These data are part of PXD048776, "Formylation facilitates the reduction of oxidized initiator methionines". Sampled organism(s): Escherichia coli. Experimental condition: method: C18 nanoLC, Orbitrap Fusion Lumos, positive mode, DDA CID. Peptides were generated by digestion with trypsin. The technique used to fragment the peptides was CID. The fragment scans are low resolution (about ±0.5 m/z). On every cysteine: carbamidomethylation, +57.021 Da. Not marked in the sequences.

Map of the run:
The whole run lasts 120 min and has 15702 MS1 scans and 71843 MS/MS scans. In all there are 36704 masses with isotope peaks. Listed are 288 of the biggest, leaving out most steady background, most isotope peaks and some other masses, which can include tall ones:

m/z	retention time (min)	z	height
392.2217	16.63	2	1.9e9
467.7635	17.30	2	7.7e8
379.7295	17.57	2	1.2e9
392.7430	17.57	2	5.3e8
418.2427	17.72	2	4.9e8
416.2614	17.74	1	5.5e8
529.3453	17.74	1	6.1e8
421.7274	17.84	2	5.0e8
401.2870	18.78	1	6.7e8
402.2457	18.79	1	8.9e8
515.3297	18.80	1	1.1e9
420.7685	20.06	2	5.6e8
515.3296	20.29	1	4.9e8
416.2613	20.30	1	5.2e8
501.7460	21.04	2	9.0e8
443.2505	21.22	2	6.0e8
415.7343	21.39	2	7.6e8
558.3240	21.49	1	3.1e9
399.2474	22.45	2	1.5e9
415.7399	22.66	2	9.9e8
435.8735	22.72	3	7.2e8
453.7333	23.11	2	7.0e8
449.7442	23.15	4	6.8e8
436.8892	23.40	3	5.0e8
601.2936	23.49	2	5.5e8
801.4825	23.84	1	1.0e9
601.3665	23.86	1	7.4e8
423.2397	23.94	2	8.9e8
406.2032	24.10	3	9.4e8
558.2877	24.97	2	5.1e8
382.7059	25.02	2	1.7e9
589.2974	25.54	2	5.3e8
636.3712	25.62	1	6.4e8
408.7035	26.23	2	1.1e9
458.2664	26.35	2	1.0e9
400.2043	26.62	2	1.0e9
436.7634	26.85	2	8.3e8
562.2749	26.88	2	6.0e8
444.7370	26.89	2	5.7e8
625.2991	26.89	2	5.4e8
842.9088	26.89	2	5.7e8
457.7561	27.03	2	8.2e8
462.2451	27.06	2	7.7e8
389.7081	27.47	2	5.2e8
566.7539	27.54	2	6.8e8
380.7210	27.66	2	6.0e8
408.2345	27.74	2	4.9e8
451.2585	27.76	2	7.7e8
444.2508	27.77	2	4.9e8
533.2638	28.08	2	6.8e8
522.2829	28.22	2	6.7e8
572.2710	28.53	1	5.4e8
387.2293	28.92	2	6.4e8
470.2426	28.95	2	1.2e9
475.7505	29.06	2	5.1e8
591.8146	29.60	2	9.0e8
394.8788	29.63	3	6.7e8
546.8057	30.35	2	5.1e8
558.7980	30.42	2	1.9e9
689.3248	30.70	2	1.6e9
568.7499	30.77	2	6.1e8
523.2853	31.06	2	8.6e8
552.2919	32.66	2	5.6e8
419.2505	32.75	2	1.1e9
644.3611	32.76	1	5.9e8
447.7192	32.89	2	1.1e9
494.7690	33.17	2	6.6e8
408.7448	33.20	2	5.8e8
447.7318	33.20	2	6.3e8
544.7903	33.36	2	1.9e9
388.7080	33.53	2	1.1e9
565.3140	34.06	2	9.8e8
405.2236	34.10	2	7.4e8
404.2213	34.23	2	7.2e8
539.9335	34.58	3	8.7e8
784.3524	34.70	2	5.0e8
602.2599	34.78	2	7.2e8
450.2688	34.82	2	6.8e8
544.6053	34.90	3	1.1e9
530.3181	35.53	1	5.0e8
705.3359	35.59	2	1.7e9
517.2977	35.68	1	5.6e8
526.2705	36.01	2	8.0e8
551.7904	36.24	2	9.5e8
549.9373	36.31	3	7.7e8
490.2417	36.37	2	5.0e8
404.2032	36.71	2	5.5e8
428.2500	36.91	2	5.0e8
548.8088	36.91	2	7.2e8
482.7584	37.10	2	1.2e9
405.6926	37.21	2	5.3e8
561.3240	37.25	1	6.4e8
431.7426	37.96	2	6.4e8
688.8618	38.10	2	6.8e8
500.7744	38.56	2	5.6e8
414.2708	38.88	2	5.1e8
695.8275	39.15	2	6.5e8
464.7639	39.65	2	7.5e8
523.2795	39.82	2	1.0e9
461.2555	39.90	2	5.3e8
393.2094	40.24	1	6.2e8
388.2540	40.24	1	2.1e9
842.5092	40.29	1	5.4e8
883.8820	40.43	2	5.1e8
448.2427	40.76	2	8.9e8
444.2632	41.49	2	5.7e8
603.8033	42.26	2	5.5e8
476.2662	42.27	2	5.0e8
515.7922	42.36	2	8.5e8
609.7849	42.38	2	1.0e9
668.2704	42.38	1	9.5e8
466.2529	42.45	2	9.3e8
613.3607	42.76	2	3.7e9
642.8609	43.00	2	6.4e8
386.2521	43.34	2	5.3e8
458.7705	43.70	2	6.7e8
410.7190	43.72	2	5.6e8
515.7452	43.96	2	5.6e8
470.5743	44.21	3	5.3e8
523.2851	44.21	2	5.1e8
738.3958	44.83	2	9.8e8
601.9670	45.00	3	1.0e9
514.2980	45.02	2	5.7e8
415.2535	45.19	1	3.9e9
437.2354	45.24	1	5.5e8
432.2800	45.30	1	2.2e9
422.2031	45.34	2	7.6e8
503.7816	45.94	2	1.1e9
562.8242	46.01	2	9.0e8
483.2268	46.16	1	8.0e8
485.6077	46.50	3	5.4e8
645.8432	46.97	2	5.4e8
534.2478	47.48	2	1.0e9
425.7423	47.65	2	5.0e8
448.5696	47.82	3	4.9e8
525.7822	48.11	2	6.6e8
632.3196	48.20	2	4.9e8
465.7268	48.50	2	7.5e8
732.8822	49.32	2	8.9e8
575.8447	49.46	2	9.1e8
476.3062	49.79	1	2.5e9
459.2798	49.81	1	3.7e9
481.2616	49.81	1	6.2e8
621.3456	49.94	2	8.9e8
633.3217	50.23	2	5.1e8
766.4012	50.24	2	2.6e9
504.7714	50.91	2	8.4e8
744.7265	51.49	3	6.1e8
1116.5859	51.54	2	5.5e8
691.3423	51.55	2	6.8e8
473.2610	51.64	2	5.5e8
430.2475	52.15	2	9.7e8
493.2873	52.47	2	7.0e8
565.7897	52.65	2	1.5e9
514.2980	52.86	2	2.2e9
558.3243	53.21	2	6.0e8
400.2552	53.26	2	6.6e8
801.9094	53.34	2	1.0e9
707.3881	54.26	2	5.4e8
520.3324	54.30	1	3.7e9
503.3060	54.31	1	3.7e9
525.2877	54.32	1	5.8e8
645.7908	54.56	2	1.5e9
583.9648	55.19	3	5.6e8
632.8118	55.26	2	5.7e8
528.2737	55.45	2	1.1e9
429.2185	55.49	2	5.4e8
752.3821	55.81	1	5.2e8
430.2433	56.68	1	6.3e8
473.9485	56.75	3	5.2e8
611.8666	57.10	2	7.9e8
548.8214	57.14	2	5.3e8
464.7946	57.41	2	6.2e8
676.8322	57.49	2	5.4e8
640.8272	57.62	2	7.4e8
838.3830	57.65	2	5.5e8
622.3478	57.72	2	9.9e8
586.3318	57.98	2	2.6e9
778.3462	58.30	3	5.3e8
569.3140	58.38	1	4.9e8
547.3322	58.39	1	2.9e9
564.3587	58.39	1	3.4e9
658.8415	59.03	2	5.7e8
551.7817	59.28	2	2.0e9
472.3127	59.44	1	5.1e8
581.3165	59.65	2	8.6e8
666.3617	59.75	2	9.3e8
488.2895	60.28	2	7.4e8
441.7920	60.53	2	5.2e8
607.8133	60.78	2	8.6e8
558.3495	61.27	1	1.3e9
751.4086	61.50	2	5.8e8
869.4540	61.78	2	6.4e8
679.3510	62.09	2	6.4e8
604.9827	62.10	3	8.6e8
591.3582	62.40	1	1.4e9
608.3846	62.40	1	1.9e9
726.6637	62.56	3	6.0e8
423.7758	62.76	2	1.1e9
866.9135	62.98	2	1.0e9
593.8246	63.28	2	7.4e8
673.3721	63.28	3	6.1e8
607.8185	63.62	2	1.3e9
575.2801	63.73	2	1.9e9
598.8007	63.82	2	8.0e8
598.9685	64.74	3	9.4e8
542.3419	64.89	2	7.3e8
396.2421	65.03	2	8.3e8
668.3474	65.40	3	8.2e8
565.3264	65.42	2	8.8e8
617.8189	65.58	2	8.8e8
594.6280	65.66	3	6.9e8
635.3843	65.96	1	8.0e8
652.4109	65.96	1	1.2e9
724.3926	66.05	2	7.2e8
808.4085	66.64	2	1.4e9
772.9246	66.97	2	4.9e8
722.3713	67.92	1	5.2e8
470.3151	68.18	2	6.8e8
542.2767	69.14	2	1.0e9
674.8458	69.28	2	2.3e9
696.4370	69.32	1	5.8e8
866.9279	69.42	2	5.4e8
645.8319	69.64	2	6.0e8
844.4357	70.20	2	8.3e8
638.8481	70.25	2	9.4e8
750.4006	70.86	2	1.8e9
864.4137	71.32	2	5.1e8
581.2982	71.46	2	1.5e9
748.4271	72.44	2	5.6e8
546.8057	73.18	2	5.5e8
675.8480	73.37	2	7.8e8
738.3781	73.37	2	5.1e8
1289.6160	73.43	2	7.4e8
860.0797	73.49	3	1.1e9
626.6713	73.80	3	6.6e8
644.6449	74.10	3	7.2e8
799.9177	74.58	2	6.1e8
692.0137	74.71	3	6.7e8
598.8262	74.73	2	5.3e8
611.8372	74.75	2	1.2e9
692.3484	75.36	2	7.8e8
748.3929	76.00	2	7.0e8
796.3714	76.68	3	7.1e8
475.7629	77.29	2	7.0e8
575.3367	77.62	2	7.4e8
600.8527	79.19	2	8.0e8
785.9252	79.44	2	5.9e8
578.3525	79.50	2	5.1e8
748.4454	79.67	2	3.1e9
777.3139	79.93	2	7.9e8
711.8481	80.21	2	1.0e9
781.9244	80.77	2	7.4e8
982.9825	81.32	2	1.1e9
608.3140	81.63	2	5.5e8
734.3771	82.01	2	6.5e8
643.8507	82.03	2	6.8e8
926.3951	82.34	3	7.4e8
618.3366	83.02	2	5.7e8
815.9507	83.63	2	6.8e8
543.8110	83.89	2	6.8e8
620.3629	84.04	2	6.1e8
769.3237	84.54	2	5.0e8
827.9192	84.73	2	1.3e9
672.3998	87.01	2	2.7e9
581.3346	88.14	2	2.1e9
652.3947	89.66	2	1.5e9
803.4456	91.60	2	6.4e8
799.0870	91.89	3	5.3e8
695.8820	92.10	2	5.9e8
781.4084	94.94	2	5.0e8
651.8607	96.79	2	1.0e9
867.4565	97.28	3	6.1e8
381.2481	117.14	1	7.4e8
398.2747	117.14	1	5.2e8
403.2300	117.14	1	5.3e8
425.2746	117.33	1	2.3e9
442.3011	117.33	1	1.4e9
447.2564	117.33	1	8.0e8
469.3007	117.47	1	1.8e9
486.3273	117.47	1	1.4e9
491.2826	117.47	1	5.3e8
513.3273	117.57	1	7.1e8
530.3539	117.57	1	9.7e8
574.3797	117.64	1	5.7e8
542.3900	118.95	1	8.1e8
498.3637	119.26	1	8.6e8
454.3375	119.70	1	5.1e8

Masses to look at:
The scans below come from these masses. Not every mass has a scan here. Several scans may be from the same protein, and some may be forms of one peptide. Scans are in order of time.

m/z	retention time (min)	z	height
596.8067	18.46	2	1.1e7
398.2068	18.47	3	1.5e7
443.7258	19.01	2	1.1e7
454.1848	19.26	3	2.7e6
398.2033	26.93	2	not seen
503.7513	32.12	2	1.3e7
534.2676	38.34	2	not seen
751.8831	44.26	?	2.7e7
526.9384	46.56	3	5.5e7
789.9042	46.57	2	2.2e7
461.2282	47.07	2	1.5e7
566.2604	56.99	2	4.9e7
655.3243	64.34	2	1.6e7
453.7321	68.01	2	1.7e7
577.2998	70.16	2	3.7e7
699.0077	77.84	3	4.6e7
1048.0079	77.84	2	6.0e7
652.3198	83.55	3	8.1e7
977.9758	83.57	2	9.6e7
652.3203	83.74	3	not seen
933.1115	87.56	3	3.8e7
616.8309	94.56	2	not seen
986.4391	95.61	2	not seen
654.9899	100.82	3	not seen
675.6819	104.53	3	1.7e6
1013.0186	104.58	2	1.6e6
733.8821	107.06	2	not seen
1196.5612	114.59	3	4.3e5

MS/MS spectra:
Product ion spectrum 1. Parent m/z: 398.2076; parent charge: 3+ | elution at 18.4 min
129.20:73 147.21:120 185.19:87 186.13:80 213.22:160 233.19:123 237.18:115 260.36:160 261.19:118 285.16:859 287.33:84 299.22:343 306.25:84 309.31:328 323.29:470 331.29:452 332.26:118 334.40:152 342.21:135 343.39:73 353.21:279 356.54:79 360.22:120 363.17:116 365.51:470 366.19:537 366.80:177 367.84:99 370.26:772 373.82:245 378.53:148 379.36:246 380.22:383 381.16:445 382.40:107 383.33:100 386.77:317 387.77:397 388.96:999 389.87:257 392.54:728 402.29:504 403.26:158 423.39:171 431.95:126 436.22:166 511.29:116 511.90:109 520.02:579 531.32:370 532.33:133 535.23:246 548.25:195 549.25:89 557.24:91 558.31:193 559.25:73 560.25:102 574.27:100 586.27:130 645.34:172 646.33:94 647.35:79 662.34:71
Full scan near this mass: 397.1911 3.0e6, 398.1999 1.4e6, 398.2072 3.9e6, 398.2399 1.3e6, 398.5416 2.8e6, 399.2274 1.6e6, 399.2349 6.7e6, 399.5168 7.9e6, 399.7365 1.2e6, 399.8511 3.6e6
Peak annotations: {"y1 +K": 147.21, "y2 +L": 260.36, "y3 +A": 331.29, "y4 +A": 402.29, "y5 +E": 531.32, "y6 +N": 645.34, "y11++": 520.02, "b4": 363.17, "b7 +GGA": 548.25, "b8 +N": 662.34, "b10++ +EA": 431.95, "y1-H2O": 129.20, "y6++ or y10+++": 323.29, "precursor-H2O+++": 392.54, "y4 M+1": 403.26, "y5 M+1": 532.33, "b7 M+1": 549.25, "y6 M+1": 646.33}
Call: GPAHGGANEAALK - 0.99
Protein: Citrate synthase (gltA, P0ABH7)

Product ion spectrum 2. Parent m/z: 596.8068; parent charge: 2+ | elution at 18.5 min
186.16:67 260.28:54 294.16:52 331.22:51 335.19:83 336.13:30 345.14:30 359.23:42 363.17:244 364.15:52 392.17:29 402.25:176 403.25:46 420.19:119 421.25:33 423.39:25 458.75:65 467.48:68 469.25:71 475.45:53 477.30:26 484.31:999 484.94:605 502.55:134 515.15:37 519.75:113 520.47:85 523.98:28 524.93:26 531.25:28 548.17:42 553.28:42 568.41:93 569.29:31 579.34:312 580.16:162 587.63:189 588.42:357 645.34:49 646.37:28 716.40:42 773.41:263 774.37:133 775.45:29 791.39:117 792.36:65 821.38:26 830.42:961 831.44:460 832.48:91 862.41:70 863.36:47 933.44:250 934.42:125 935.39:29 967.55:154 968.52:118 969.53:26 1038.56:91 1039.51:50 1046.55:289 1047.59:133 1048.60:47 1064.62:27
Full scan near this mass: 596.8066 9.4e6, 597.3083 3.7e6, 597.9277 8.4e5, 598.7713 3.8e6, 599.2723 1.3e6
Same neutral mass as scan 1, at another charge and at about the same time. Recurring here: that scan's b4, b7, y2, y3, y4 and y11++.
Peak annotations: {"y2 +LK": 260.28, "y3 +A": 331.22, "y4 +A": 402.25, "y7 +ANE": 716.40, "y8 +G": 773.41, "y9 +G": 830.42, "y10 +H": 967.55, "y10++": 484.31, "y11 +A": 1038.56, "y11++": 519.75, "y12++ +P": 568.41, "b4": 363.17, "b5 +G": 420.19, "b6 +G": 477.30, "b7 +A": 548.17, "b9 +NE": 791.39, "b10 +A": 862.41, "b11 +A": 933.44, "b12 +L": 1046.55, "b4-H2O": 345.14, "a4": 335.19, "a5": 392.17, "precursor-H2O++": 587.63, "b4 M+1": 364.15, "y4 M+1": 403.25, "b5 M+1": 421.25, "b9 M+1": 792.36, "y9 M+1": 831.44, "b10 M+1": 863.36, "b11 M+1": 934.42, "y10 M+1": 968.52, "y11 M+1": 1039.51, "b12 M+1": 1047.59}
Call: GPAHGGANEAALK - 0.99
Protein: Citrate synthase (gltA, P0ABH7)

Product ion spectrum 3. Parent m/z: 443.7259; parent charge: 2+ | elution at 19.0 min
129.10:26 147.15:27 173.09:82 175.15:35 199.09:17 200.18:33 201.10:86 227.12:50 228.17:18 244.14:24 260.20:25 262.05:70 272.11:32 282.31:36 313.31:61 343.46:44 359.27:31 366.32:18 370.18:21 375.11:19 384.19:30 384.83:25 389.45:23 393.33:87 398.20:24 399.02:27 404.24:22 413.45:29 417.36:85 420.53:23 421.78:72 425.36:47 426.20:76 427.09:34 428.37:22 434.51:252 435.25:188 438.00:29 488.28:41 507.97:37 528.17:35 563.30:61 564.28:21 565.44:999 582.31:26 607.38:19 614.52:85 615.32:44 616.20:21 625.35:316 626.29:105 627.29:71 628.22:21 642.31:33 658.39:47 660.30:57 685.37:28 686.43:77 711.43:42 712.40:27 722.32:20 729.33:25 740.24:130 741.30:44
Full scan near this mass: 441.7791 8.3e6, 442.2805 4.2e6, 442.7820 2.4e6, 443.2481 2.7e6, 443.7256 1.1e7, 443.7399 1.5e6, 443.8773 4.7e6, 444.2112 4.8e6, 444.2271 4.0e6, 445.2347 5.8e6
Peak annotations: {"y1 +K": 147.15, "y2 +L": 260.20, "y3 +V": 359.27, "y4 +E": 488.28, "y5 +H": 625.35, "y6++ +C": 393.33, "b2 +TC": 262.05, "b3 +H": 399.02, "b4 +E": 528.17, "b6 +VL": 740.24, "y1-H2O": 129.10, "y5-H2O": 607.38, "b2-H2O": 244.14, "b6-H2O": 722.32, "precursor-H2O++": 434.51, "y5 M+1": 626.29, "b6 M+1": 741.30}
Call: TCHEVLK - 0.99
Protein: Citrate synthase (gltA, P0ABH7)

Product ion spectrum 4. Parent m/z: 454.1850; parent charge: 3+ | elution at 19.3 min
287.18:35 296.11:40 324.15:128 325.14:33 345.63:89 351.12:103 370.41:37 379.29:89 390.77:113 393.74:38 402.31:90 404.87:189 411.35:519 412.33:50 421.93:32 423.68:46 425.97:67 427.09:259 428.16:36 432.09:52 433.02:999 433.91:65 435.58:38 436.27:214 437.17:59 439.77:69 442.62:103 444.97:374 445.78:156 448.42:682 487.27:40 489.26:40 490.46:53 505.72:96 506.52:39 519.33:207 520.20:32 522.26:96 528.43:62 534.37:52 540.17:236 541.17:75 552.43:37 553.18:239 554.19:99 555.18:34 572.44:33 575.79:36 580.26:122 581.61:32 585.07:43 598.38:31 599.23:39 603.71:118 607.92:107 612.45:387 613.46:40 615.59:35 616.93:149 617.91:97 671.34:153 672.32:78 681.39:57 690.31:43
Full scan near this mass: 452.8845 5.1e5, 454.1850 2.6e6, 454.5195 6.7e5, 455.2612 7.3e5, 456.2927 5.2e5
Peak annotations: {"y3 +GM[Oxidation]K": 351.12, "y5 +SD": 553.18, "y6 +H": 690.31, "y6++": 345.63, "y7++ +M": 411.35, "y9++ +SE": 519.33, "y10++ +W": 612.45, "b2 +HW": 324.15, "b4 +SE": 540.17, "b5 +M": 671.34, "b6++ +H": 404.87, "b8++ +SD": 505.72, "b10++ +GM[Oxidation]": 607.92, "a2": 296.11, "b4 M+1": 541.17, "y5 M+1": 554.19, "b5 M+1": 672.32}
Call: HWSEMHSDGM[Oxidation]K - 0.99
Protein: Citrate synthase (gltA, P0ABH7)

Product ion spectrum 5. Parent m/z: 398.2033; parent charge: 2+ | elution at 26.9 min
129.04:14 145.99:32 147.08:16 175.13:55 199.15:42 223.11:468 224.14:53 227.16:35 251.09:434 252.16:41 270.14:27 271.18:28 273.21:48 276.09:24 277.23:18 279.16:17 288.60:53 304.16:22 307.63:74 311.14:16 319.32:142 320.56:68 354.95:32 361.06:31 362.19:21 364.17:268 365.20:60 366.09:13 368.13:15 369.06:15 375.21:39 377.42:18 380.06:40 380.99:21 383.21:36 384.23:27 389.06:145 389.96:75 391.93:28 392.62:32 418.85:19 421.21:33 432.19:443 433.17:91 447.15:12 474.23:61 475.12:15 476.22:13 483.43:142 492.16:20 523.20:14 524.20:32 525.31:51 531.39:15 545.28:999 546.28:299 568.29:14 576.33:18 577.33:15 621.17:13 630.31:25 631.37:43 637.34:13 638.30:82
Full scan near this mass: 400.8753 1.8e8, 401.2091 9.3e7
Peak annotations: {"y1 +R": 175.13, "y2 +E": 304.16, "y3 +A": 375.21, "y4 +G": 432.19, "y5 +L": 545.28, "b2 +SY": 251.09, "b3 +L": 364.17, "b4 +G": 421.21, "b5-H2O": 474.23, "a2": 223.11, "precursor-H2O++": 389.06, "b3 M+1": 365.20, "y4 M+1": 433.17, "b5-H2O M+1": 475.12, "y5 M+1": 546.28}
Call: SYLGAER - 0.99
Protein: Enoyl-[acyl-carrier-protein] reductase [NADH] FabI (fabI, P0AEK5)

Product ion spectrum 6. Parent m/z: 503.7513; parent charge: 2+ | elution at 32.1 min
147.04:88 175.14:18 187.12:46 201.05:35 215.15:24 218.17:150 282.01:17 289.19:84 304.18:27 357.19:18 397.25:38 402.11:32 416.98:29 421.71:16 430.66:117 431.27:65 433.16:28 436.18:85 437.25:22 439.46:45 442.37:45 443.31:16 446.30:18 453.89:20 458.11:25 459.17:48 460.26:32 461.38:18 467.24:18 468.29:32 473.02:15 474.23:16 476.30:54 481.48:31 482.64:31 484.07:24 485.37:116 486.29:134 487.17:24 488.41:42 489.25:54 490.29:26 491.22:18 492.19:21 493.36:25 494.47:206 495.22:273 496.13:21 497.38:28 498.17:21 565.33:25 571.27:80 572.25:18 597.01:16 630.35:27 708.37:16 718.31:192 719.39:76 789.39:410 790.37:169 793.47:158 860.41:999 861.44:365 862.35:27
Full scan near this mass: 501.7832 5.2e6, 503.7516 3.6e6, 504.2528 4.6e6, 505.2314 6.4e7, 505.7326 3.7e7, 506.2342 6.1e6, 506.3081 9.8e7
Peak annotations: {"y1 +Q": 147.04, "y2 +A": 218.17, "y3 +A": 289.19, "y4 +F": 436.18, "y5 +E": 565.33, "y7 +VE": 793.47, "b4": 442.37, "b5 +E": 571.27, "b6 +F": 718.31, "b7 +A": 789.39, "b8 +A": 860.41, "b8++": 430.66, "y2-NH3": 201.05, "y4 M+1": 437.25, "b4 M+1": 443.31, "b5 M+1": 572.25, "b6 M+1": 719.39, "b7 M+1": 790.37, "b8 M+1": 861.44}
Call: GRVEEFAAQ - 0.99
Protein: Enoyl-[acyl-carrier-protein] reductase [NADH] FabI (fabI, P0AEK5)

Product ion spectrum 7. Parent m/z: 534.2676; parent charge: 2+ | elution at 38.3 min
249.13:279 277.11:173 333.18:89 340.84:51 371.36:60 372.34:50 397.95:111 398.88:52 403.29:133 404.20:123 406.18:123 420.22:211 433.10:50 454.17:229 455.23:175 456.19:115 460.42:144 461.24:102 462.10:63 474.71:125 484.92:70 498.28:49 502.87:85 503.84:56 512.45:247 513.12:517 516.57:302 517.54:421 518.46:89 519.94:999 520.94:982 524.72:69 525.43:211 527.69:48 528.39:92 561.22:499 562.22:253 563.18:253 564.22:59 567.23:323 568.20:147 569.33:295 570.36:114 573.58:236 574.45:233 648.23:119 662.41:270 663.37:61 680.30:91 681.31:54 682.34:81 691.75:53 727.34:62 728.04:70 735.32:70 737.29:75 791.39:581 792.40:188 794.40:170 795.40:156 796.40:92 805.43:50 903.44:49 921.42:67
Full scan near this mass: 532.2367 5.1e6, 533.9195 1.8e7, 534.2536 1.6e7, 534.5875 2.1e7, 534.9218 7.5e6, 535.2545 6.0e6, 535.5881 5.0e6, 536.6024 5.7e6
Peak annotations: {"y3 +SVK": 333.18, "y4 +S": 420.22, "y6 +EI": 662.41, "y7 +E": 791.39, "b2 +M[Dioxidation]L": 277.11, "b3 +E": 406.18, "b5 +EI": 648.23, "b6 +S": 735.32, "b8 +SV": 921.42, "b8-H2O": 903.44, "a2": 249.13, "precursor-H2O++": 525.43, "y6 M+1": 663.37, "y7 M+1": 792.40}
Call: M[Dioxidation]LEEISSVK - 0.90
Protein: Citrate synthase (gltA, P0ABH7)

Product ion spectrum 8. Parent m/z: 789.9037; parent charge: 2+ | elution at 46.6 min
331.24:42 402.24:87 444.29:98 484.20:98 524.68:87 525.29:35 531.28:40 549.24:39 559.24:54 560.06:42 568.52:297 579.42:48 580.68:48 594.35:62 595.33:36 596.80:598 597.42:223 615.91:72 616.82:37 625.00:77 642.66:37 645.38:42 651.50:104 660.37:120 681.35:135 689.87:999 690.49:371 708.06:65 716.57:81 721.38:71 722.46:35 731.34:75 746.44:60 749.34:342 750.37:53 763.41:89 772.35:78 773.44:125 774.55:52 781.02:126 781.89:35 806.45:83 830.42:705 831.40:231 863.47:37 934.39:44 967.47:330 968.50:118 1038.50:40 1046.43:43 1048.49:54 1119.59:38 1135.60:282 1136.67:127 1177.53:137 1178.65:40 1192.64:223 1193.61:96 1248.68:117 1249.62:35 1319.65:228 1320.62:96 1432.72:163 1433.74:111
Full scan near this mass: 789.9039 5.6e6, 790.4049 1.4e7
Relative to scan 1, this peptide measures about 386.19 Da heavier. Recurring here: scan 1's y3, y4, y5 and y6. Shifted by that mass: that scan's b4 to 749.34 (b7 here), b7 to 934.39 (b10 here), b8 to 1048.49 (b11 here).
Peak annotations: {"y3 +ALK": 331.24, "y4 +A": 402.24, "y5 +E": 531.28, "y6 +N": 645.38, "y8 +GA": 773.44, "y9 +G": 830.42, "y10 +H": 967.47, "y10++": 484.20, "y11 +A": 1038.50, "y12 +P": 1135.60, "y12++": 568.52, "y13 +G": 1192.64, "y13++": 596.80, "y14++ +W": 689.87, "y15++ +L": 746.44, "b4": 444.29, "b7 +PAH": 749.34, "b8 +G": 806.45, "b9 +G": 863.47, "b10 +A": 934.39, "b11 +N": 1048.49, "b12 +E": 1177.53, "b13 +A": 1248.68, "b14 +A": 1319.65, "b14++": 660.37, "b15 +L": 1432.72, "b6-H2O": 594.35, "b7-H2O": 731.34, "a7": 721.38, "precursor-H2O++": 781.02, "b7 M+1": 750.37, "y8 M+1": 774.55, "y9 M+1": 831.40, "y10 M+1": 968.50, "y12 M+1": 1136.67, "b12 M+1": 1178.65, "y13 M+1": 1193.61, "b13 M+1": 1249.62, "b14 M+1": 1320.62, "b15 M+1": 1433.74}
Call: SLWGPAHGGANEAALK - 0.99
Protein: Citrate synthase (gltA, P0ABH7)

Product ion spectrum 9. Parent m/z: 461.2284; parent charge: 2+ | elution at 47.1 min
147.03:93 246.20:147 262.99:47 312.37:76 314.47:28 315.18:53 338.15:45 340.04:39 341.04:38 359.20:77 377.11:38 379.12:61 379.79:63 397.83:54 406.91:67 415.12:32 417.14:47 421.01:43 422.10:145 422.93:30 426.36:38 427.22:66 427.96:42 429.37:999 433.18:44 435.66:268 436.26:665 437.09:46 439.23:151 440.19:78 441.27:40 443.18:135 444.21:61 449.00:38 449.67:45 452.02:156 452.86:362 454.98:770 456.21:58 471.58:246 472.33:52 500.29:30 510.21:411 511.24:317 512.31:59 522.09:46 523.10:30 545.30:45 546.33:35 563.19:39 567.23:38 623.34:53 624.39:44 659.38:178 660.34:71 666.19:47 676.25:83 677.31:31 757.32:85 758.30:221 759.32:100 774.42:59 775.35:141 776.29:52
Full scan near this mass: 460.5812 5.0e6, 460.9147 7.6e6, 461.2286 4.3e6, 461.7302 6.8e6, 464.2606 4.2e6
Peak annotations: {"y1 +K": 147.03, "y2 +V": 246.20, "y3 +I": 359.20, "y5 +NW": 659.38, "y6 +D": 774.42, "b2 +M[Oxidation]D": 262.99, "b3 +N": 377.11, "b4 +W": 563.19, "b5 +I": 676.25, "b6 +V": 775.35, "b6-H2O": 757.32, "b6-NH3": 758.30, "precursor-H2O++": 452.02, "y5 M+1": 660.34, "b5 M+1": 677.31, "b6-NH3 M+1": 759.32, "b6 M+1": 776.29}
Call: M[Oxidation]DNWIVK - 0.99
Protein: Outer-membrane lipoprotein LolB (lolB, P61321)

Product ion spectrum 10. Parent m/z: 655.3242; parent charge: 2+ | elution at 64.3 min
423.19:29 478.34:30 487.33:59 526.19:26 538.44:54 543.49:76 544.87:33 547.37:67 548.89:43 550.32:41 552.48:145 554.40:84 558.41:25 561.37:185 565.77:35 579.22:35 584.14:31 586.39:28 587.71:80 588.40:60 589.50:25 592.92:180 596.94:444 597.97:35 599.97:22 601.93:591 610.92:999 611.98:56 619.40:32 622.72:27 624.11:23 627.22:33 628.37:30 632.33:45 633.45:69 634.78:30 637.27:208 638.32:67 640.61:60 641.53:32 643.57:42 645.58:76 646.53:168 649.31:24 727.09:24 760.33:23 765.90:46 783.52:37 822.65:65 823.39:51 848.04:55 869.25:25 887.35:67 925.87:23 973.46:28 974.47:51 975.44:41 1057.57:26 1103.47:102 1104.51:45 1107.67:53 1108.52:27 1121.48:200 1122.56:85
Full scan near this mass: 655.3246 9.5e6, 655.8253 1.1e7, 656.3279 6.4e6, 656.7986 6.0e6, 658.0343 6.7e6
Peak annotations: {"y4": 423.19, "y5 +Y": 586.39, "y7 +SS": 760.33, "b5": 550.32, "b6 +S": 637.27, "b8 +SY": 887.35, "b9 +S": 974.47, "b10 +F": 1121.48, "b10++": 561.37, "b11++ +V": 610.92, "y10-H2O++": 554.40, "b10-H2O": 1103.47, "b10-H2O++": 552.48, "b11-H2O++": 601.93, "precursor-H2O++": 646.53, "b6 M+1": 638.32, "b10-H2O M+1": 1104.51, "b10 M+1": 1122.56}
Call: IAHDISSYSFVA - 0.99
Protein: Enoyl-[acyl-carrier-protein] reductase [NADH] FabI (fabI, P0AEK5)

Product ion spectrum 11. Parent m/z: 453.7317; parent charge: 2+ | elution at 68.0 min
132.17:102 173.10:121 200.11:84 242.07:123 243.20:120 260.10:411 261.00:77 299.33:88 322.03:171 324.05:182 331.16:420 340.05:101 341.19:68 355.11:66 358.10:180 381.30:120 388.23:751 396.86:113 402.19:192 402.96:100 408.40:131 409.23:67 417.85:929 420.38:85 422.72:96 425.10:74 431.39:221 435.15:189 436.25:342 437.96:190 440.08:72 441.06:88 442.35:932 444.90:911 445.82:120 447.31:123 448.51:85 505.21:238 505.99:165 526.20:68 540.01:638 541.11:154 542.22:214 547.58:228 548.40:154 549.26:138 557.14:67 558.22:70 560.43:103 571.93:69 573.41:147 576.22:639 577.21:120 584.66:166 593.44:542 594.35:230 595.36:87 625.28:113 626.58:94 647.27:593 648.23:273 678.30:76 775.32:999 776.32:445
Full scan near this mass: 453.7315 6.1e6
Peak annotations: {"y1 +L": 132.17, "y2 +Q": 260.10, "y3 +A": 331.16, "y4 +A": 402.19, "y5 +F": 549.26, "y6 +E": 678.30, "b3 +VEE": 358.10, "b4 +F": 505.21, "b5 +A": 576.22, "b6 +A": 647.27, "b7 +Q": 775.32, "y2-H2O": 242.07, "b3-H2O": 340.05, "b5-H2O": 558.22, "precursor-H2O++": 444.90, "b5 M+1": 577.21, "b6 M+1": 648.23, "b7 M+1": 776.32}
Call: VEEFAAQL - 0.99
Protein: Enoyl-[acyl-carrier-protein] reductase [NADH] FabI (fabI, P0AEK5)

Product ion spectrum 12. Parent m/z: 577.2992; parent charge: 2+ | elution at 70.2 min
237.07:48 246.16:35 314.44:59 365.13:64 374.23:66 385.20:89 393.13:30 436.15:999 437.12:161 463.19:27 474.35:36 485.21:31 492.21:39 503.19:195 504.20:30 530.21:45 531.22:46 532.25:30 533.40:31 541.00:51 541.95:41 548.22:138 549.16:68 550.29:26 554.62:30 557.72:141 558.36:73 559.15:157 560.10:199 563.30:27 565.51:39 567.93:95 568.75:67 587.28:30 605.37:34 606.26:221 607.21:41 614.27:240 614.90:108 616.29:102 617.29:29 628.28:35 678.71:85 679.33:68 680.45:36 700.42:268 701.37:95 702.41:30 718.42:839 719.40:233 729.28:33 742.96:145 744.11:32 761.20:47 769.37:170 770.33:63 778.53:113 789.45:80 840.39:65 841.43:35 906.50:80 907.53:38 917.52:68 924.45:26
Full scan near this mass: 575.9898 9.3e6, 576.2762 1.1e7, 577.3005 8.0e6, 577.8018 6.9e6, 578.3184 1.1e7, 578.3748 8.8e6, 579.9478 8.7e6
Peak annotations: {"y2 +AM[Oxidation]": 237.07, "y3 +Q": 365.13, "y4 +A": 436.15, "y6 +GI": 606.26, "y7 +Y": 769.37, "y8 +A": 840.39, "b4": 385.20, "b5 +Y": 548.22, "b6 +G": 605.37, "b7 +I": 718.42, "b8 +A": 789.45, "b9 +Q": 917.52, "b5-H2O": 530.21, "b6-H2O": 587.28, "b7-H2O": 700.42, "y4 M+1": 437.12, "y6 M+1": 607.21, "b7-H2O M+1": 701.37, "b7 M+1": 719.40, "y7 M+1": 770.33, "y8 M+1": 841.43}
Call: LSIAYGIAQAM[Oxidation] - 0.99
Protein: Enoyl-[acyl-carrier-protein] reductase [NADH] FabI (fabI, P0AEK5)

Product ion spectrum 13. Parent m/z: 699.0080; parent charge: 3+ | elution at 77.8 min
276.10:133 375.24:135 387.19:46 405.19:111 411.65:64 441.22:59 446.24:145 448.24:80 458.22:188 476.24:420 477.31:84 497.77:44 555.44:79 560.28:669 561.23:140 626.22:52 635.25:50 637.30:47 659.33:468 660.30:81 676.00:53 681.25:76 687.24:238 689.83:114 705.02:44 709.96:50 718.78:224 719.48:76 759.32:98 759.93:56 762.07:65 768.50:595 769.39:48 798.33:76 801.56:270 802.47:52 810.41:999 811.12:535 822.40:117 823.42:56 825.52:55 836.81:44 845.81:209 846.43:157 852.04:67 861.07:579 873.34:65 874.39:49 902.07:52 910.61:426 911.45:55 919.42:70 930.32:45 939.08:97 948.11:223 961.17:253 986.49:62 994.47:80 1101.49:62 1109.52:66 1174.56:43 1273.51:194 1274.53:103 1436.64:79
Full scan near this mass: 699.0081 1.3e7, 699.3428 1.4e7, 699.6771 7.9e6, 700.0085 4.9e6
Peak annotations: {"y2 +TR": 276.10, "y3 +V": 375.24, "y4 +A": 446.24, "y5 +N": 560.28, "y6 +V": 659.33, "y7 +Y": 822.40, "y7++": 411.65, "y9 +GD": 994.47, "y9++": 497.77, "y10 +D": 1109.52, "y12++ +QL": 676.00, "y14++ +GD": 762.07, "y15++ +P": 810.41, "y16++ +A": 845.81, "y18++ +GF": 948.11, "b4": 405.19, "b5 +A": 476.24, "b9": 873.34, "b10 +L": 986.49, "b11 +D": 1101.49, "b13 +GD": 1273.51, "b13++": 637.30, "b14 +Y": 1436.64, "b14++": 718.78, "b15++ +V": 768.50, "b16++ +N": 825.52, "b17++ +A": 861.07, "b18++ +V": 910.61, "b19++ +T": 961.17, "y15-H2O++": 801.56, "y18-H2O++": 939.08, "b4-H2O": 387.19, "b5-H2O": 458.22, "b14-H2O++": 709.96, "b15-H2O++": 759.32, "b17-H2O++": 852.04, "a5": 448.24, "b5 M+1": 477.31, "y5 M+1": 561.23, "y6 M+1": 660.30, "y7 M+1": 823.42, "b13 M+1": 1274.53}
Call: SIGFAPGDQLDGDYVNAVTR - 0.99
Protein: Enoyl-[acyl-carrier-protein] reductase [NADH] FabI (fabI, P0AEK5)

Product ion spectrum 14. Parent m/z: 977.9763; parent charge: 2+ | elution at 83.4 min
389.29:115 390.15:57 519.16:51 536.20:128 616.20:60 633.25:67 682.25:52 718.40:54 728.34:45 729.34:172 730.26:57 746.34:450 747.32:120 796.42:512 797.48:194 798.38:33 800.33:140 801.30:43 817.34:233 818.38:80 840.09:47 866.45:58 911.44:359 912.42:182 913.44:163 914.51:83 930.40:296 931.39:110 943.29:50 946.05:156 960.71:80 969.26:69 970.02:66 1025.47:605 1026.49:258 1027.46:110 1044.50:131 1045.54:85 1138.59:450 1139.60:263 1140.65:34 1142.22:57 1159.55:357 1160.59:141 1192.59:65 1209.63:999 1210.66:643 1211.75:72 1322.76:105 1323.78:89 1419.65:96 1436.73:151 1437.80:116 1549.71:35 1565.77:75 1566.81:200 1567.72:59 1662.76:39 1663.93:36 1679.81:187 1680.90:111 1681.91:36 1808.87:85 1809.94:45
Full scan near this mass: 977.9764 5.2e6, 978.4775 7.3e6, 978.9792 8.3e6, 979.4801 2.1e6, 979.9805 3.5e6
Peak annotations: {"y3 +IEK": 389.29, "y4 +F": 536.20, "y6 +PY": 796.42, "y7 +D": 911.44, "y8 +N": 1025.47, "y9 +L": 1138.59, "y10 +A": 1209.63, "y11 +I": 1322.76, "y12 +N": 1436.73, "y13 +E": 1565.77, "y14++ +L": 840.09, "b3 +M[Oxidation]EL": 390.15, "b4 +E": 519.16, "b5 +N": 633.25, "b6 +I": 746.34, "b7 +A": 817.34, "b8 +L": 930.40, "b9 +N": 1044.50, "b10 +D": 1159.55, "b12 +PY": 1419.65, "b13 +F": 1566.81, "b14 +I": 1679.81, "b15 +E": 1808.87, "y5-NH3": 682.25, "y10-NH3": 1192.59, "b5-NH3": 616.20, "b6-H2O": 728.34, "b6-NH3": 729.34, "b7-NH3": 800.33, "b13-NH3": 1549.71, "b14-NH3": 1662.76, "a6": 718.40, "b6-NH3 M+1": 730.26, "b6 M+1": 747.32, "y6 M+1": 797.48, "b7-NH3 M+1": 801.30, "b7 M+1": 818.38, "b8 M+1": 931.39, "b9 M+1": 1045.54, "y9 M+1": 1139.60, "b10 M+1": 1160.59, "y10 M+1": 1210.66, "y11 M+1": 1323.78, "y12 M+1": 1437.80, "b13 M+1": 1567.72, "b14-NH3 M+1": 1663.93, "b14 M+1": 1680.90, "b15 M+1": 1809.94}
Call: M[Oxidation]ELENIALNDPYFIEK - 0.99
Protein: Citrate synthase (gltA, P0ABH7)

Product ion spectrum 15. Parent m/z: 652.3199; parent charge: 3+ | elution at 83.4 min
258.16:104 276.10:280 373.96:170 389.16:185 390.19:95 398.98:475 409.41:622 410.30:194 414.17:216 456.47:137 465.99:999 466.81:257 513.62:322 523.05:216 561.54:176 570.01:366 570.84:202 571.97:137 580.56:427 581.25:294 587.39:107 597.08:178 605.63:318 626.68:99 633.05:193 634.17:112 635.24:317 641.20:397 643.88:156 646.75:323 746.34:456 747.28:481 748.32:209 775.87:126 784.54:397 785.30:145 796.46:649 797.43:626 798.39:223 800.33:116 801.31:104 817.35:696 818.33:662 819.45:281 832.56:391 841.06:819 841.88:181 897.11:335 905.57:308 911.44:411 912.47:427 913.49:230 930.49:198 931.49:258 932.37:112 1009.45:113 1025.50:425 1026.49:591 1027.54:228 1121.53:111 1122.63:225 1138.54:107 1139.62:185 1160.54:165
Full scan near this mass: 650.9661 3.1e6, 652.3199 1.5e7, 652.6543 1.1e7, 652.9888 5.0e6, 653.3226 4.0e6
The same neutral mass as scan 14, at another charge and at about the same time. The peaks in common include scan 14's b6, b7, b8, y3, y6, y7, y8 and y9.
Peak annotations: {"y2 +EK": 276.10, "y3 +I": 389.16, "y6 +PYF": 796.46, "y7 +D": 911.44, "y7++": 456.47, "y8 +N": 1025.50, "y9 +L": 1138.54, "y9++": 570.01, "y10++ +A": 605.63, "b6": 746.34, "b7 +A": 817.35, "b8 +L": 930.49, "b8++": 465.99, "b9++ +N": 523.05, "b10++ +D": 580.56, "y2-H2O": 258.16, "y9-NH3": 1121.53, "b7-NH3": 800.33, "y8++ or b9-H2O++": 513.62}
Call: M[Oxidation]ELENIALNDPYFIEK - 0.99
Protein: Citrate synthase (gltA, P0ABH7)

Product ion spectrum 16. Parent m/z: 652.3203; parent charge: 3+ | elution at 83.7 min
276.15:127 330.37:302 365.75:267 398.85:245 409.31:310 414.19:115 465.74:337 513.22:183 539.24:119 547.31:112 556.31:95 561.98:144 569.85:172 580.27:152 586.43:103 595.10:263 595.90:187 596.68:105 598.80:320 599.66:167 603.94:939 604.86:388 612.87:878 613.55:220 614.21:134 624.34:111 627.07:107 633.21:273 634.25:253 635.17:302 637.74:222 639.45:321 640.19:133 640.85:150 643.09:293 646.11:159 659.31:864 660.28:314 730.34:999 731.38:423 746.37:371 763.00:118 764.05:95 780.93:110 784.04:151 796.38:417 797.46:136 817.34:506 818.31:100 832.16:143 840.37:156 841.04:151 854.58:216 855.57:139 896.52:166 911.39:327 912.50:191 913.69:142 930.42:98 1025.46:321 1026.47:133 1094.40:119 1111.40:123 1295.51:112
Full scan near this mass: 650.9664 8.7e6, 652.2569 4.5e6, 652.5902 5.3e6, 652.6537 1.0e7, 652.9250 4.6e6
Same neutral mass as scan 14, in a different charge state and at about the same time. Recurring here: that scan's b5, b6, b7, b8, y6, y7 and y8.
Peak annotations: {"y2 +EK": 276.15, "y6": 796.38, "y6++": 398.85, "y7 +D": 911.39, "y8 +N": 1025.46, "y8++": 513.22, "y9++ +L": 569.85, "b5": 633.21, "b6 +I": 746.37, "b7 +A": 817.34, "b7++": 409.31, "b8 +L": 930.42, "b8++": 465.74, "b10++ +ND": 580.27, "b13++ +PYF": 784.04, "b14++ or y14++": 840.37, "y6 M+1": 797.46, "b7 M+1": 818.31, "y7 M+1": 912.50}
Call: M[Oxidation]ELENIALNDPYFIEK - 0.99
Protein: Citrate synthase (gltA, P0ABH7)

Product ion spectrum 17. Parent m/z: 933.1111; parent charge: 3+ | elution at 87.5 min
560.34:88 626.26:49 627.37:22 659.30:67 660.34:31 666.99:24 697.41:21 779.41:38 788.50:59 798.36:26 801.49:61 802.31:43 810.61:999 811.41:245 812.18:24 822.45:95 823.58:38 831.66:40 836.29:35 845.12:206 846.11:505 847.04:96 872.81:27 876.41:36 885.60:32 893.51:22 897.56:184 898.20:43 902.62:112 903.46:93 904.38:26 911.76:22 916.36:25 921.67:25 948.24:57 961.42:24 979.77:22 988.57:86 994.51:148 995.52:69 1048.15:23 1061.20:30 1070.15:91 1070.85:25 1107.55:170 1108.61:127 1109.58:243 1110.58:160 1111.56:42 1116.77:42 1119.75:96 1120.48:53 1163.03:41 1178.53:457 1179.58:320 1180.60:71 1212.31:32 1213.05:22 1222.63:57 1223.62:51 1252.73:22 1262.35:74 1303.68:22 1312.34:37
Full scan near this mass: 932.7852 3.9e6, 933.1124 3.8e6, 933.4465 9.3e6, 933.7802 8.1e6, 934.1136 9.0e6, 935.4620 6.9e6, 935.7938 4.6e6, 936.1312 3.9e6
Against scan 13, the neutral mass is about 702.31 Da heavier. Recurring here: that scan's y5, y6, y7, y9, y10, y15++ and y16++. Moved by the same mass, divided by the ion's charge: scan 13's b4 to 1107.55 (b10 here), b5 to 1178.53 (b11 here), b13++ to 988.57 (b19++ here), b14++ to 1070.15 (b20++ here), b15++ to 1119.75 (b21++ here).
Peak annotations: {"y5": 560.34, "y6 +V": 659.30, "y7 +Y": 822.45, "y9 +GD": 994.51, "y10 +D": 1109.58, "y11 +L": 1222.63, "y15++": 810.61, "y16++ +A": 846.11, "y20++": 1048.15, "b10": 1107.55, "b11 +A": 1178.53, "b15++": 788.50, "b16++ +L": 845.12, "b17++ +D": 902.62, "b19++ +GD": 988.57, "b20++ +Y": 1070.15, "b21++ +V": 1119.75, "y6 M+1": 660.34, "y7 M+1": 823.58, "b10 M+1": 1108.61, "y10 M+1": 1110.58, "b11 M+1": 1179.58, "y11 M+1": 1223.62}
Call: FDGFVHSIGFAPGDQLDGDYVNAVTR - 0.99
Protein: Enoyl-[acyl-carrier-protein] reductase [NADH] FabI (fabI, P0AEK5)

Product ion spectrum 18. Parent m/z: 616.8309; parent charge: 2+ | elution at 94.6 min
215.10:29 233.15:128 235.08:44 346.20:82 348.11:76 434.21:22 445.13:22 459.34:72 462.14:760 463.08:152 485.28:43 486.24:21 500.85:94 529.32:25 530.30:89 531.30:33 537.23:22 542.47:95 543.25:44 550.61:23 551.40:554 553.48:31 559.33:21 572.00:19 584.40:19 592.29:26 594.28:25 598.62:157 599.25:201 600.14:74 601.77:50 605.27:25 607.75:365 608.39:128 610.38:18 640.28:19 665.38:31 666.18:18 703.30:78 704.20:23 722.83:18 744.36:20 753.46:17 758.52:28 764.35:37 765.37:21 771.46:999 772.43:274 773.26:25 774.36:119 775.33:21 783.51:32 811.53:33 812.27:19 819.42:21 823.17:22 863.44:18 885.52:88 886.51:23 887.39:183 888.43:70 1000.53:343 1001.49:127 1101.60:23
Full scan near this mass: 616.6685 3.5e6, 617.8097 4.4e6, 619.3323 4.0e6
Peak annotations: {"y2 +TL": 233.15, "y3 +L": 346.20, "y4 +L": 459.34, "y5 +A": 530.30, "y8 +PGS": 771.46, "y9 +N": 885.52, "b2 +SM[Oxidation]": 235.08, "b3 +L": 348.11, "b4 +N": 462.14, "b5 +P": 559.33, "b7 +GS": 703.30, "b8 +A": 774.36, "b9 +L": 887.39, "b10 +L": 1000.53, "b11 +T": 1101.60, "y2-H2O": 215.10, "y8-H2O": 753.46, "b4-NH3": 445.13, "b6-NH3": 599.25, "a4": 434.21, "precursor-H2O++": 607.75, "b4 M+1": 463.08, "b6-NH3 M+1": 600.14, "b7 M+1": 704.20, "y8 M+1": 772.43, "b8 M+1": 775.33, "y9 M+1": 886.51, "b9 M+1": 888.43, "b10 M+1": 1001.49}
Call: SM[Oxidation]LNPGSALLTL - 0.99
Protein: Enoyl-[acyl-carrier-protein] reductase [NADH] FabI (fabI, P0AEK5)

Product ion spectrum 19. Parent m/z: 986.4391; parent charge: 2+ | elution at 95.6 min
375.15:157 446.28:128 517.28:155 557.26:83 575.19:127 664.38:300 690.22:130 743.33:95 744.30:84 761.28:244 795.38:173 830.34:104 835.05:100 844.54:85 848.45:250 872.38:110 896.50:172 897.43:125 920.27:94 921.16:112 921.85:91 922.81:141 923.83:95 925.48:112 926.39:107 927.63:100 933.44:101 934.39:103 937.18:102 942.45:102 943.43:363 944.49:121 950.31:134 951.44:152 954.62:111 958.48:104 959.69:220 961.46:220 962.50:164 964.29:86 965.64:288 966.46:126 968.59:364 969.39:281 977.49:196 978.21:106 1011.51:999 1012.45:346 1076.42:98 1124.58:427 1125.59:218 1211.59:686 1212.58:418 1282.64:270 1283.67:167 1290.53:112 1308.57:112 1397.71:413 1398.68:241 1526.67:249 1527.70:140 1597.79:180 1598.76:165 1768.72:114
Peak annotations: {"y5": 517.28, "y6 +F": 664.38, "y7 +M": 795.38, "y8 +T": 896.50, "y9 +D": 1011.51, "y10 +I": 1124.58, "y11 +S": 1211.59, "y12 +A": 1282.64, "y13 +D": 1397.71, "y15 +AE": 1597.79, "b3 +CDV": 375.15, "b5 +AE": 575.19, "b6 +D": 690.22, "b7 +A": 761.28, "b8 +S": 848.45, "b9 +I": 961.46, "b10 +D": 1076.42, "b12 +TM": 1308.57, "b16": 1768.72, "b5-H2O": 557.26, "b7-H2O": 743.33, "b8-H2O": 830.34, "b9-H2O": 943.43, "b12-H2O": 1290.53, "a9": 933.44, "y4 or b4": 446.28, "b14 or y14": 1526.67, "precursor-H2O++": 977.49, "y8 M+1": 897.43, "b9-H2O M+1": 944.49, "b9 M+1": 962.50, "y9 M+1": 1012.45, "y10 M+1": 1125.59, "y11 M+1": 1212.58, "y12 M+1": 1283.67, "y13 M+1": 1398.68, "y15 M+1": 1598.76}
Call: CDVAEDASIDTMFAELGK - 0.99
Protein: Enoyl-[acyl-carrier-protein] reductase [NADH] FabI (fabI, P0AEK5)

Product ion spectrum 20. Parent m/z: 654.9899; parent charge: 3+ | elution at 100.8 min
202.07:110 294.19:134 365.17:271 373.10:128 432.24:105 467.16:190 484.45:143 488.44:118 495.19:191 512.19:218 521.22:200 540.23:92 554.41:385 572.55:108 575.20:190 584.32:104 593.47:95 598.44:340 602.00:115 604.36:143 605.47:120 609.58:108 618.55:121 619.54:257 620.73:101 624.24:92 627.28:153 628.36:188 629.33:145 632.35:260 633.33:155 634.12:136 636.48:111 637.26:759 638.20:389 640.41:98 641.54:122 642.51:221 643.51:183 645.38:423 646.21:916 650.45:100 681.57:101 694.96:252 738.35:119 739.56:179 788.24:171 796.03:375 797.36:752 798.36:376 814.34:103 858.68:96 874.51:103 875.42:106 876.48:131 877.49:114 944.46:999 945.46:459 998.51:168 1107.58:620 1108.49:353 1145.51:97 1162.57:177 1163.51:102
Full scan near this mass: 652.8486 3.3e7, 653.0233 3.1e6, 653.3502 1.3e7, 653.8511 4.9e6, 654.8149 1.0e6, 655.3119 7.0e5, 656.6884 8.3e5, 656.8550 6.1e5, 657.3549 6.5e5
Peak annotations: {"y4": 488.44, "y5 +S": 575.20, "y13++": 739.56, "y14++ +L": 796.03, "b3 +DAW": 373.10, "b10": 1162.57, "b12++ +LI": 694.96, "b13++ +S": 738.35, "b10 M+1": 1163.51}
Call: DAWLDYDPVSLISQGQR - 0.90
Protein: S-formylglutathione hydrolase FrmB (frmB, P51025)

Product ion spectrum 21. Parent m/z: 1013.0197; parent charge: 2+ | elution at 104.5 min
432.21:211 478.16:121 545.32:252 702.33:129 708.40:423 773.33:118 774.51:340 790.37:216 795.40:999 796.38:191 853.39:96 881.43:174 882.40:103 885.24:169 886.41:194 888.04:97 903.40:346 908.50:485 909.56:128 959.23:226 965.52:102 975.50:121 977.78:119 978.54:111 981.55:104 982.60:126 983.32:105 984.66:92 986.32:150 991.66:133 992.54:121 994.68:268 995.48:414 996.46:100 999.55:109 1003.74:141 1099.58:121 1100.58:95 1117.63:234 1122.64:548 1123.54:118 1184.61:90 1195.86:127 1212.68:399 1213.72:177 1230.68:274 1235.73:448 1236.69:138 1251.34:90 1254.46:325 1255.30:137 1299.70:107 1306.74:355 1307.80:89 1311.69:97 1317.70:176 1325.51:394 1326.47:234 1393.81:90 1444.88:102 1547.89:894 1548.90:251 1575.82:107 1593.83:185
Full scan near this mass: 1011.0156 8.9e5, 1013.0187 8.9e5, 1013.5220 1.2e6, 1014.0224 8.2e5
Relative to scan 5, the neutral mass is about 1229.63 Da heavier. Recurring here: scan 5's y4 and y5. Moved by the same mass: scan 5's b3 to 1593.83 (b15 here).
Peak annotations: {"y4": 432.21, "y5 +L": 545.32, "y6 +Y": 708.40, "y7 +S": 795.40, "y8 +L": 908.50, "y10 +LT": 1122.64, "y11 +L": 1235.73, "y12 +A": 1306.74, "y13 +S": 1393.81, "y15 +PG": 1547.89, "y15++": 774.51, "y17++ +LN": 888.04, "b4": 478.16, "b8": 790.37, "b9 +L": 903.40, "b11 +LT": 1117.63, "b12 +L": 1230.68, "b13 +S": 1317.70, "b15 +YL": 1593.83, "b7-NH3": 702.33, "b8-NH3": 773.33, "b9-NH3": 886.41, "b10-NH3": 999.55, "b11-H2O": 1099.58, "b12-H2O": 1212.68, "b13-H2O": 1299.70, "b15-H2O": 1575.82, "y7 M+1": 796.38, "y8 M+1": 909.56, "y10 M+1": 1123.54, "b12-H2O M+1": 1213.72, "y11 M+1": 1236.69, "y12 M+1": 1307.80, "y15 M+1": 1548.90}
Call: SM[Dioxidation]LNPGSALLTLSYLGAER - 0.85
Protein: Enoyl-[acyl-carrier-protein] reductase [NADH] FabI (fabI, P0AEK5)

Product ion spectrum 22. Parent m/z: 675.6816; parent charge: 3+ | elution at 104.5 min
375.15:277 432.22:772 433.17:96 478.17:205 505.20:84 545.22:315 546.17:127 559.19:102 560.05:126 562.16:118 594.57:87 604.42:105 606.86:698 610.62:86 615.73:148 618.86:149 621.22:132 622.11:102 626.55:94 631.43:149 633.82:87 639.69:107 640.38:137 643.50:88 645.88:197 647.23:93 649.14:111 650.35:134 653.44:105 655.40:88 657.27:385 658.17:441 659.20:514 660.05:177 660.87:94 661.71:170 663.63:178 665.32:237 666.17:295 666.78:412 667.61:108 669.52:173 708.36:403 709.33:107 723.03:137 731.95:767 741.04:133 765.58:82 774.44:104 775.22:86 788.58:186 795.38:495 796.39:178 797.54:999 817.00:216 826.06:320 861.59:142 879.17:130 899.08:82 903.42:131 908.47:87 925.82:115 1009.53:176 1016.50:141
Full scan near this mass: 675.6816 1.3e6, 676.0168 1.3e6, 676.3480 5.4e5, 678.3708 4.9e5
Same neutral mass as scan 21, in a different charge state and at about the same time. The peaks in common include scan 21's b4, b9, y4, y5, y6, y7, y8 and y15++.
Peak annotations: {"y3 +AER": 375.15, "y4 +G": 432.22, "y5 +L": 545.22, "y6 +Y": 708.36, "y7 +S": 795.38, "y8 +L": 908.47, "y9 +T": 1009.53, "y9++": 505.20, "y15++": 774.44, "b4": 478.17, "b9": 903.42, "b10 +L": 1016.50, "b11++ +T": 559.19, "b12++ +L": 615.73, "b13++ +S": 659.20, "b14++ +Y": 741.04, "b15++ +L": 797.54, "b16++ +G": 826.06, "b17++ +A": 861.59, "b12-H2O++": 606.86, "b14-H2O++": 731.95, "y4 M+1": 433.17, "y5 M+1": 546.17, "y6 M+1": 709.33, "y7 M+1": 796.39}
Call: SM[Dioxidation]LNPGSALLTLSYLGAER - 0.85
Protein: Enoyl-[acyl-carrier-protein] reductase [NADH] FabI (fabI, P0AEK5)

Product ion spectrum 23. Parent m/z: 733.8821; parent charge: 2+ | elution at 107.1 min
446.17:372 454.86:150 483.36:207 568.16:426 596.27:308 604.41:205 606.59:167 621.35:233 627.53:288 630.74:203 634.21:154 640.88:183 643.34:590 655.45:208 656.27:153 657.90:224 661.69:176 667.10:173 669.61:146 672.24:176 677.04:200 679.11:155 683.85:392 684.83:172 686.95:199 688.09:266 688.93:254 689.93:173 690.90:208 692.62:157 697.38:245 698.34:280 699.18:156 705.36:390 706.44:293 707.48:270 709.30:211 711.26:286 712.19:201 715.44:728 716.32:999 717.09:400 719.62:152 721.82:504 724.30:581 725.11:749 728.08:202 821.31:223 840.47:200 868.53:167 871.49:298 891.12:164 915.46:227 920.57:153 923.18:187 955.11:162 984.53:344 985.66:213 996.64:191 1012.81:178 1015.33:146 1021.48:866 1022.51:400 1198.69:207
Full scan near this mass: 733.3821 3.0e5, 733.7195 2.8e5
Peak annotations: {"y4": 483.36, "y5 +L": 596.27, "y6 +L": 709.30, "y10": 1021.48, "b4": 446.17, "b9": 871.49, "b10 +L": 984.53, "b12 +TL": 1198.69, "precursor-H2O++": 725.11, "b10 M+1": 985.66, "y10 M+1": 1022.51}
Call: SMLNPGSALLTLSY - 0.55
Protein: Enoyl-[acyl-carrier-protein] reductase [NADH] FabI (fabI, P0AEK5), if the peptide is right

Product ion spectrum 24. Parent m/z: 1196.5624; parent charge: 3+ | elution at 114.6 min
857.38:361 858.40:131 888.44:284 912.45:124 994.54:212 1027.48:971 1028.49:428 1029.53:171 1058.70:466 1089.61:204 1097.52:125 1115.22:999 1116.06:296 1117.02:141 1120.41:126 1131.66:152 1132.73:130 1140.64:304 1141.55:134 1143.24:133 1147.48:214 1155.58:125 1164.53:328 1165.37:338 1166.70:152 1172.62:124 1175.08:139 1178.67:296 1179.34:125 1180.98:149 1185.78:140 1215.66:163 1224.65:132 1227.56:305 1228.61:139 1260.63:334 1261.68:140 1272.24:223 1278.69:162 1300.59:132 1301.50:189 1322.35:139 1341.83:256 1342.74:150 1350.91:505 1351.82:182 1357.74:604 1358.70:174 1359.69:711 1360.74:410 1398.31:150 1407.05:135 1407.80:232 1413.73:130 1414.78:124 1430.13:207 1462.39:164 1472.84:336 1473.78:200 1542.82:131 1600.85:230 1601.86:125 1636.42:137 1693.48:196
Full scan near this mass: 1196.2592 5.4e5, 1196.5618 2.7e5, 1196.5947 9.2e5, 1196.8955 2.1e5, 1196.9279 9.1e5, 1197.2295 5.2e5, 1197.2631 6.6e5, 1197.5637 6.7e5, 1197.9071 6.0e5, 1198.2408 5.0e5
Peak annotations: {"y8": 912.45, "y9 +D": 1027.48, "y10 +I": 1140.64, "y11 +S": 1227.56, "y13 +DA": 1413.73, "y16++ +VAE": 857.38, "y18++ +CD": 994.54, "y19++ +Q": 1058.70, "y20++ +L": 1115.22, "y21++ +V": 1164.53, "y23++ +DI": 1278.69, "y24++ +S": 1322.35, "y25++ +G": 1350.91, "b8": 888.44, "b11 +GSD": 1147.48, "b12 +I": 1260.63, "b13 +V": 1359.69, "b14 +L": 1472.84, "b15 +Q": 1600.85, "b22++": 1180.98, "b23++ +S": 1224.65, "b30++": 1636.42, "b23-H2O++": 1215.66, "b24-H2O++": 1272.24, "y9 M+1": 1028.49, "y10 M+1": 1141.55, "y11 M+1": 1228.61, "b12 M+1": 1261.68, "b13 M+1": 1360.74, "y13 M+1": 1414.78, "b14 M+1": 1473.78, "b15 M+1": 1601.86}
Call: VEEFAAQLGSDIVLQCDVAEDASIDTM[Oxidation]FAELGK - 0.99
Protein: Enoyl-[acyl-carrier-protein] reductase [NADH] FabI (fabI, P0AEK5)

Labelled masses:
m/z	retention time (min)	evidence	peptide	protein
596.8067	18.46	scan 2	GPAHGGANEAALK	gltA
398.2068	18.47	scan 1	GPAHGGANEAALK	gltA
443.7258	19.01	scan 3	TCHEVLK	gltA
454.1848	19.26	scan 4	HWSEMHSDGM[Oxidation]K	gltA
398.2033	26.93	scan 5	SYLGAER	fabI
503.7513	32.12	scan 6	GRVEEFAAQ	fabI
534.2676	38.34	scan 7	M[Dioxidation]LEEISSVK	gltA
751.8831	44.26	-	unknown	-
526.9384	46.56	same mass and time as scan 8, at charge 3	SLWGPAHGGANEAALK	gltA
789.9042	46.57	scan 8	SLWGPAHGGANEAALK	gltA
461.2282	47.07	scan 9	M[Oxidation]DNWIVK	lolB
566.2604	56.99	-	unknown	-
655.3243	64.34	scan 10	IAHDISSYSFVA	fabI
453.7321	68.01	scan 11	VEEFAAQL	fabI
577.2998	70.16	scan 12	LSIAYGIAQAM[Oxidation]	fabI
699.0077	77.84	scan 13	SIGFAPGDQLDGDYVNAVTR	fabI
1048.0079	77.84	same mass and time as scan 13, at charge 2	SIGFAPGDQLDGDYVNAVTR	fabI
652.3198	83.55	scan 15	M[Oxidation]ELENIALNDPYFIEK	gltA
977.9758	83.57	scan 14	M[Oxidation]ELENIALNDPYFIEK	gltA
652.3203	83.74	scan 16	M[Oxidation]ELENIALNDPYFIEK	gltA
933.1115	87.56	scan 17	FDGFVHSIGFAPGDQLDGDYVNAVTR	fabI
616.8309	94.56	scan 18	SM[Oxidation]LNPGSALLTL	fabI
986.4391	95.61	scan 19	CDVAEDASIDTMFAELGK	fabI
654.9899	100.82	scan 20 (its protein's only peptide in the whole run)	DAWLDYDPVSLISQGQR	frmB (rests on one peptide)
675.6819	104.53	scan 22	SM[Dioxidation]LNPGSALLTLSYLGAER	fabI
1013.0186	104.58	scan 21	SM[Dioxidation]LNPGSALLTLSYLGAER	fabI
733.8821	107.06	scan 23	SMLNPGSALLTLSY (uncertain)	fabI, if the peptide is right
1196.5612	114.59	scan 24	VEEFAAQLGSDIVLQCDVAEDASIDTM[Oxidation]FAELGK	fabI

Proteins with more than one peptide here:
- Scans 1, 2, 3, 4, 7, 8, 14, 15 and 16: 6 peptides of Citrate synthase (gltA, P0ABH7). These scans cover residues 259-283, 322-328, 341-356 and 395-405 of its 427 residues.
- Scans 5, 6, 10, 11, 12, 13, 17, 18, 19, 21, 22 and 24: 11 peptides of Enoyl-[acyl-carrier-protein] reductase [NADH] FabI (fabI, P0AEK5). These scans cover residues 18-28, 46-80, 85-110, 115-126 and 133-151 of its 262 residues. Scan 23 may belong here too.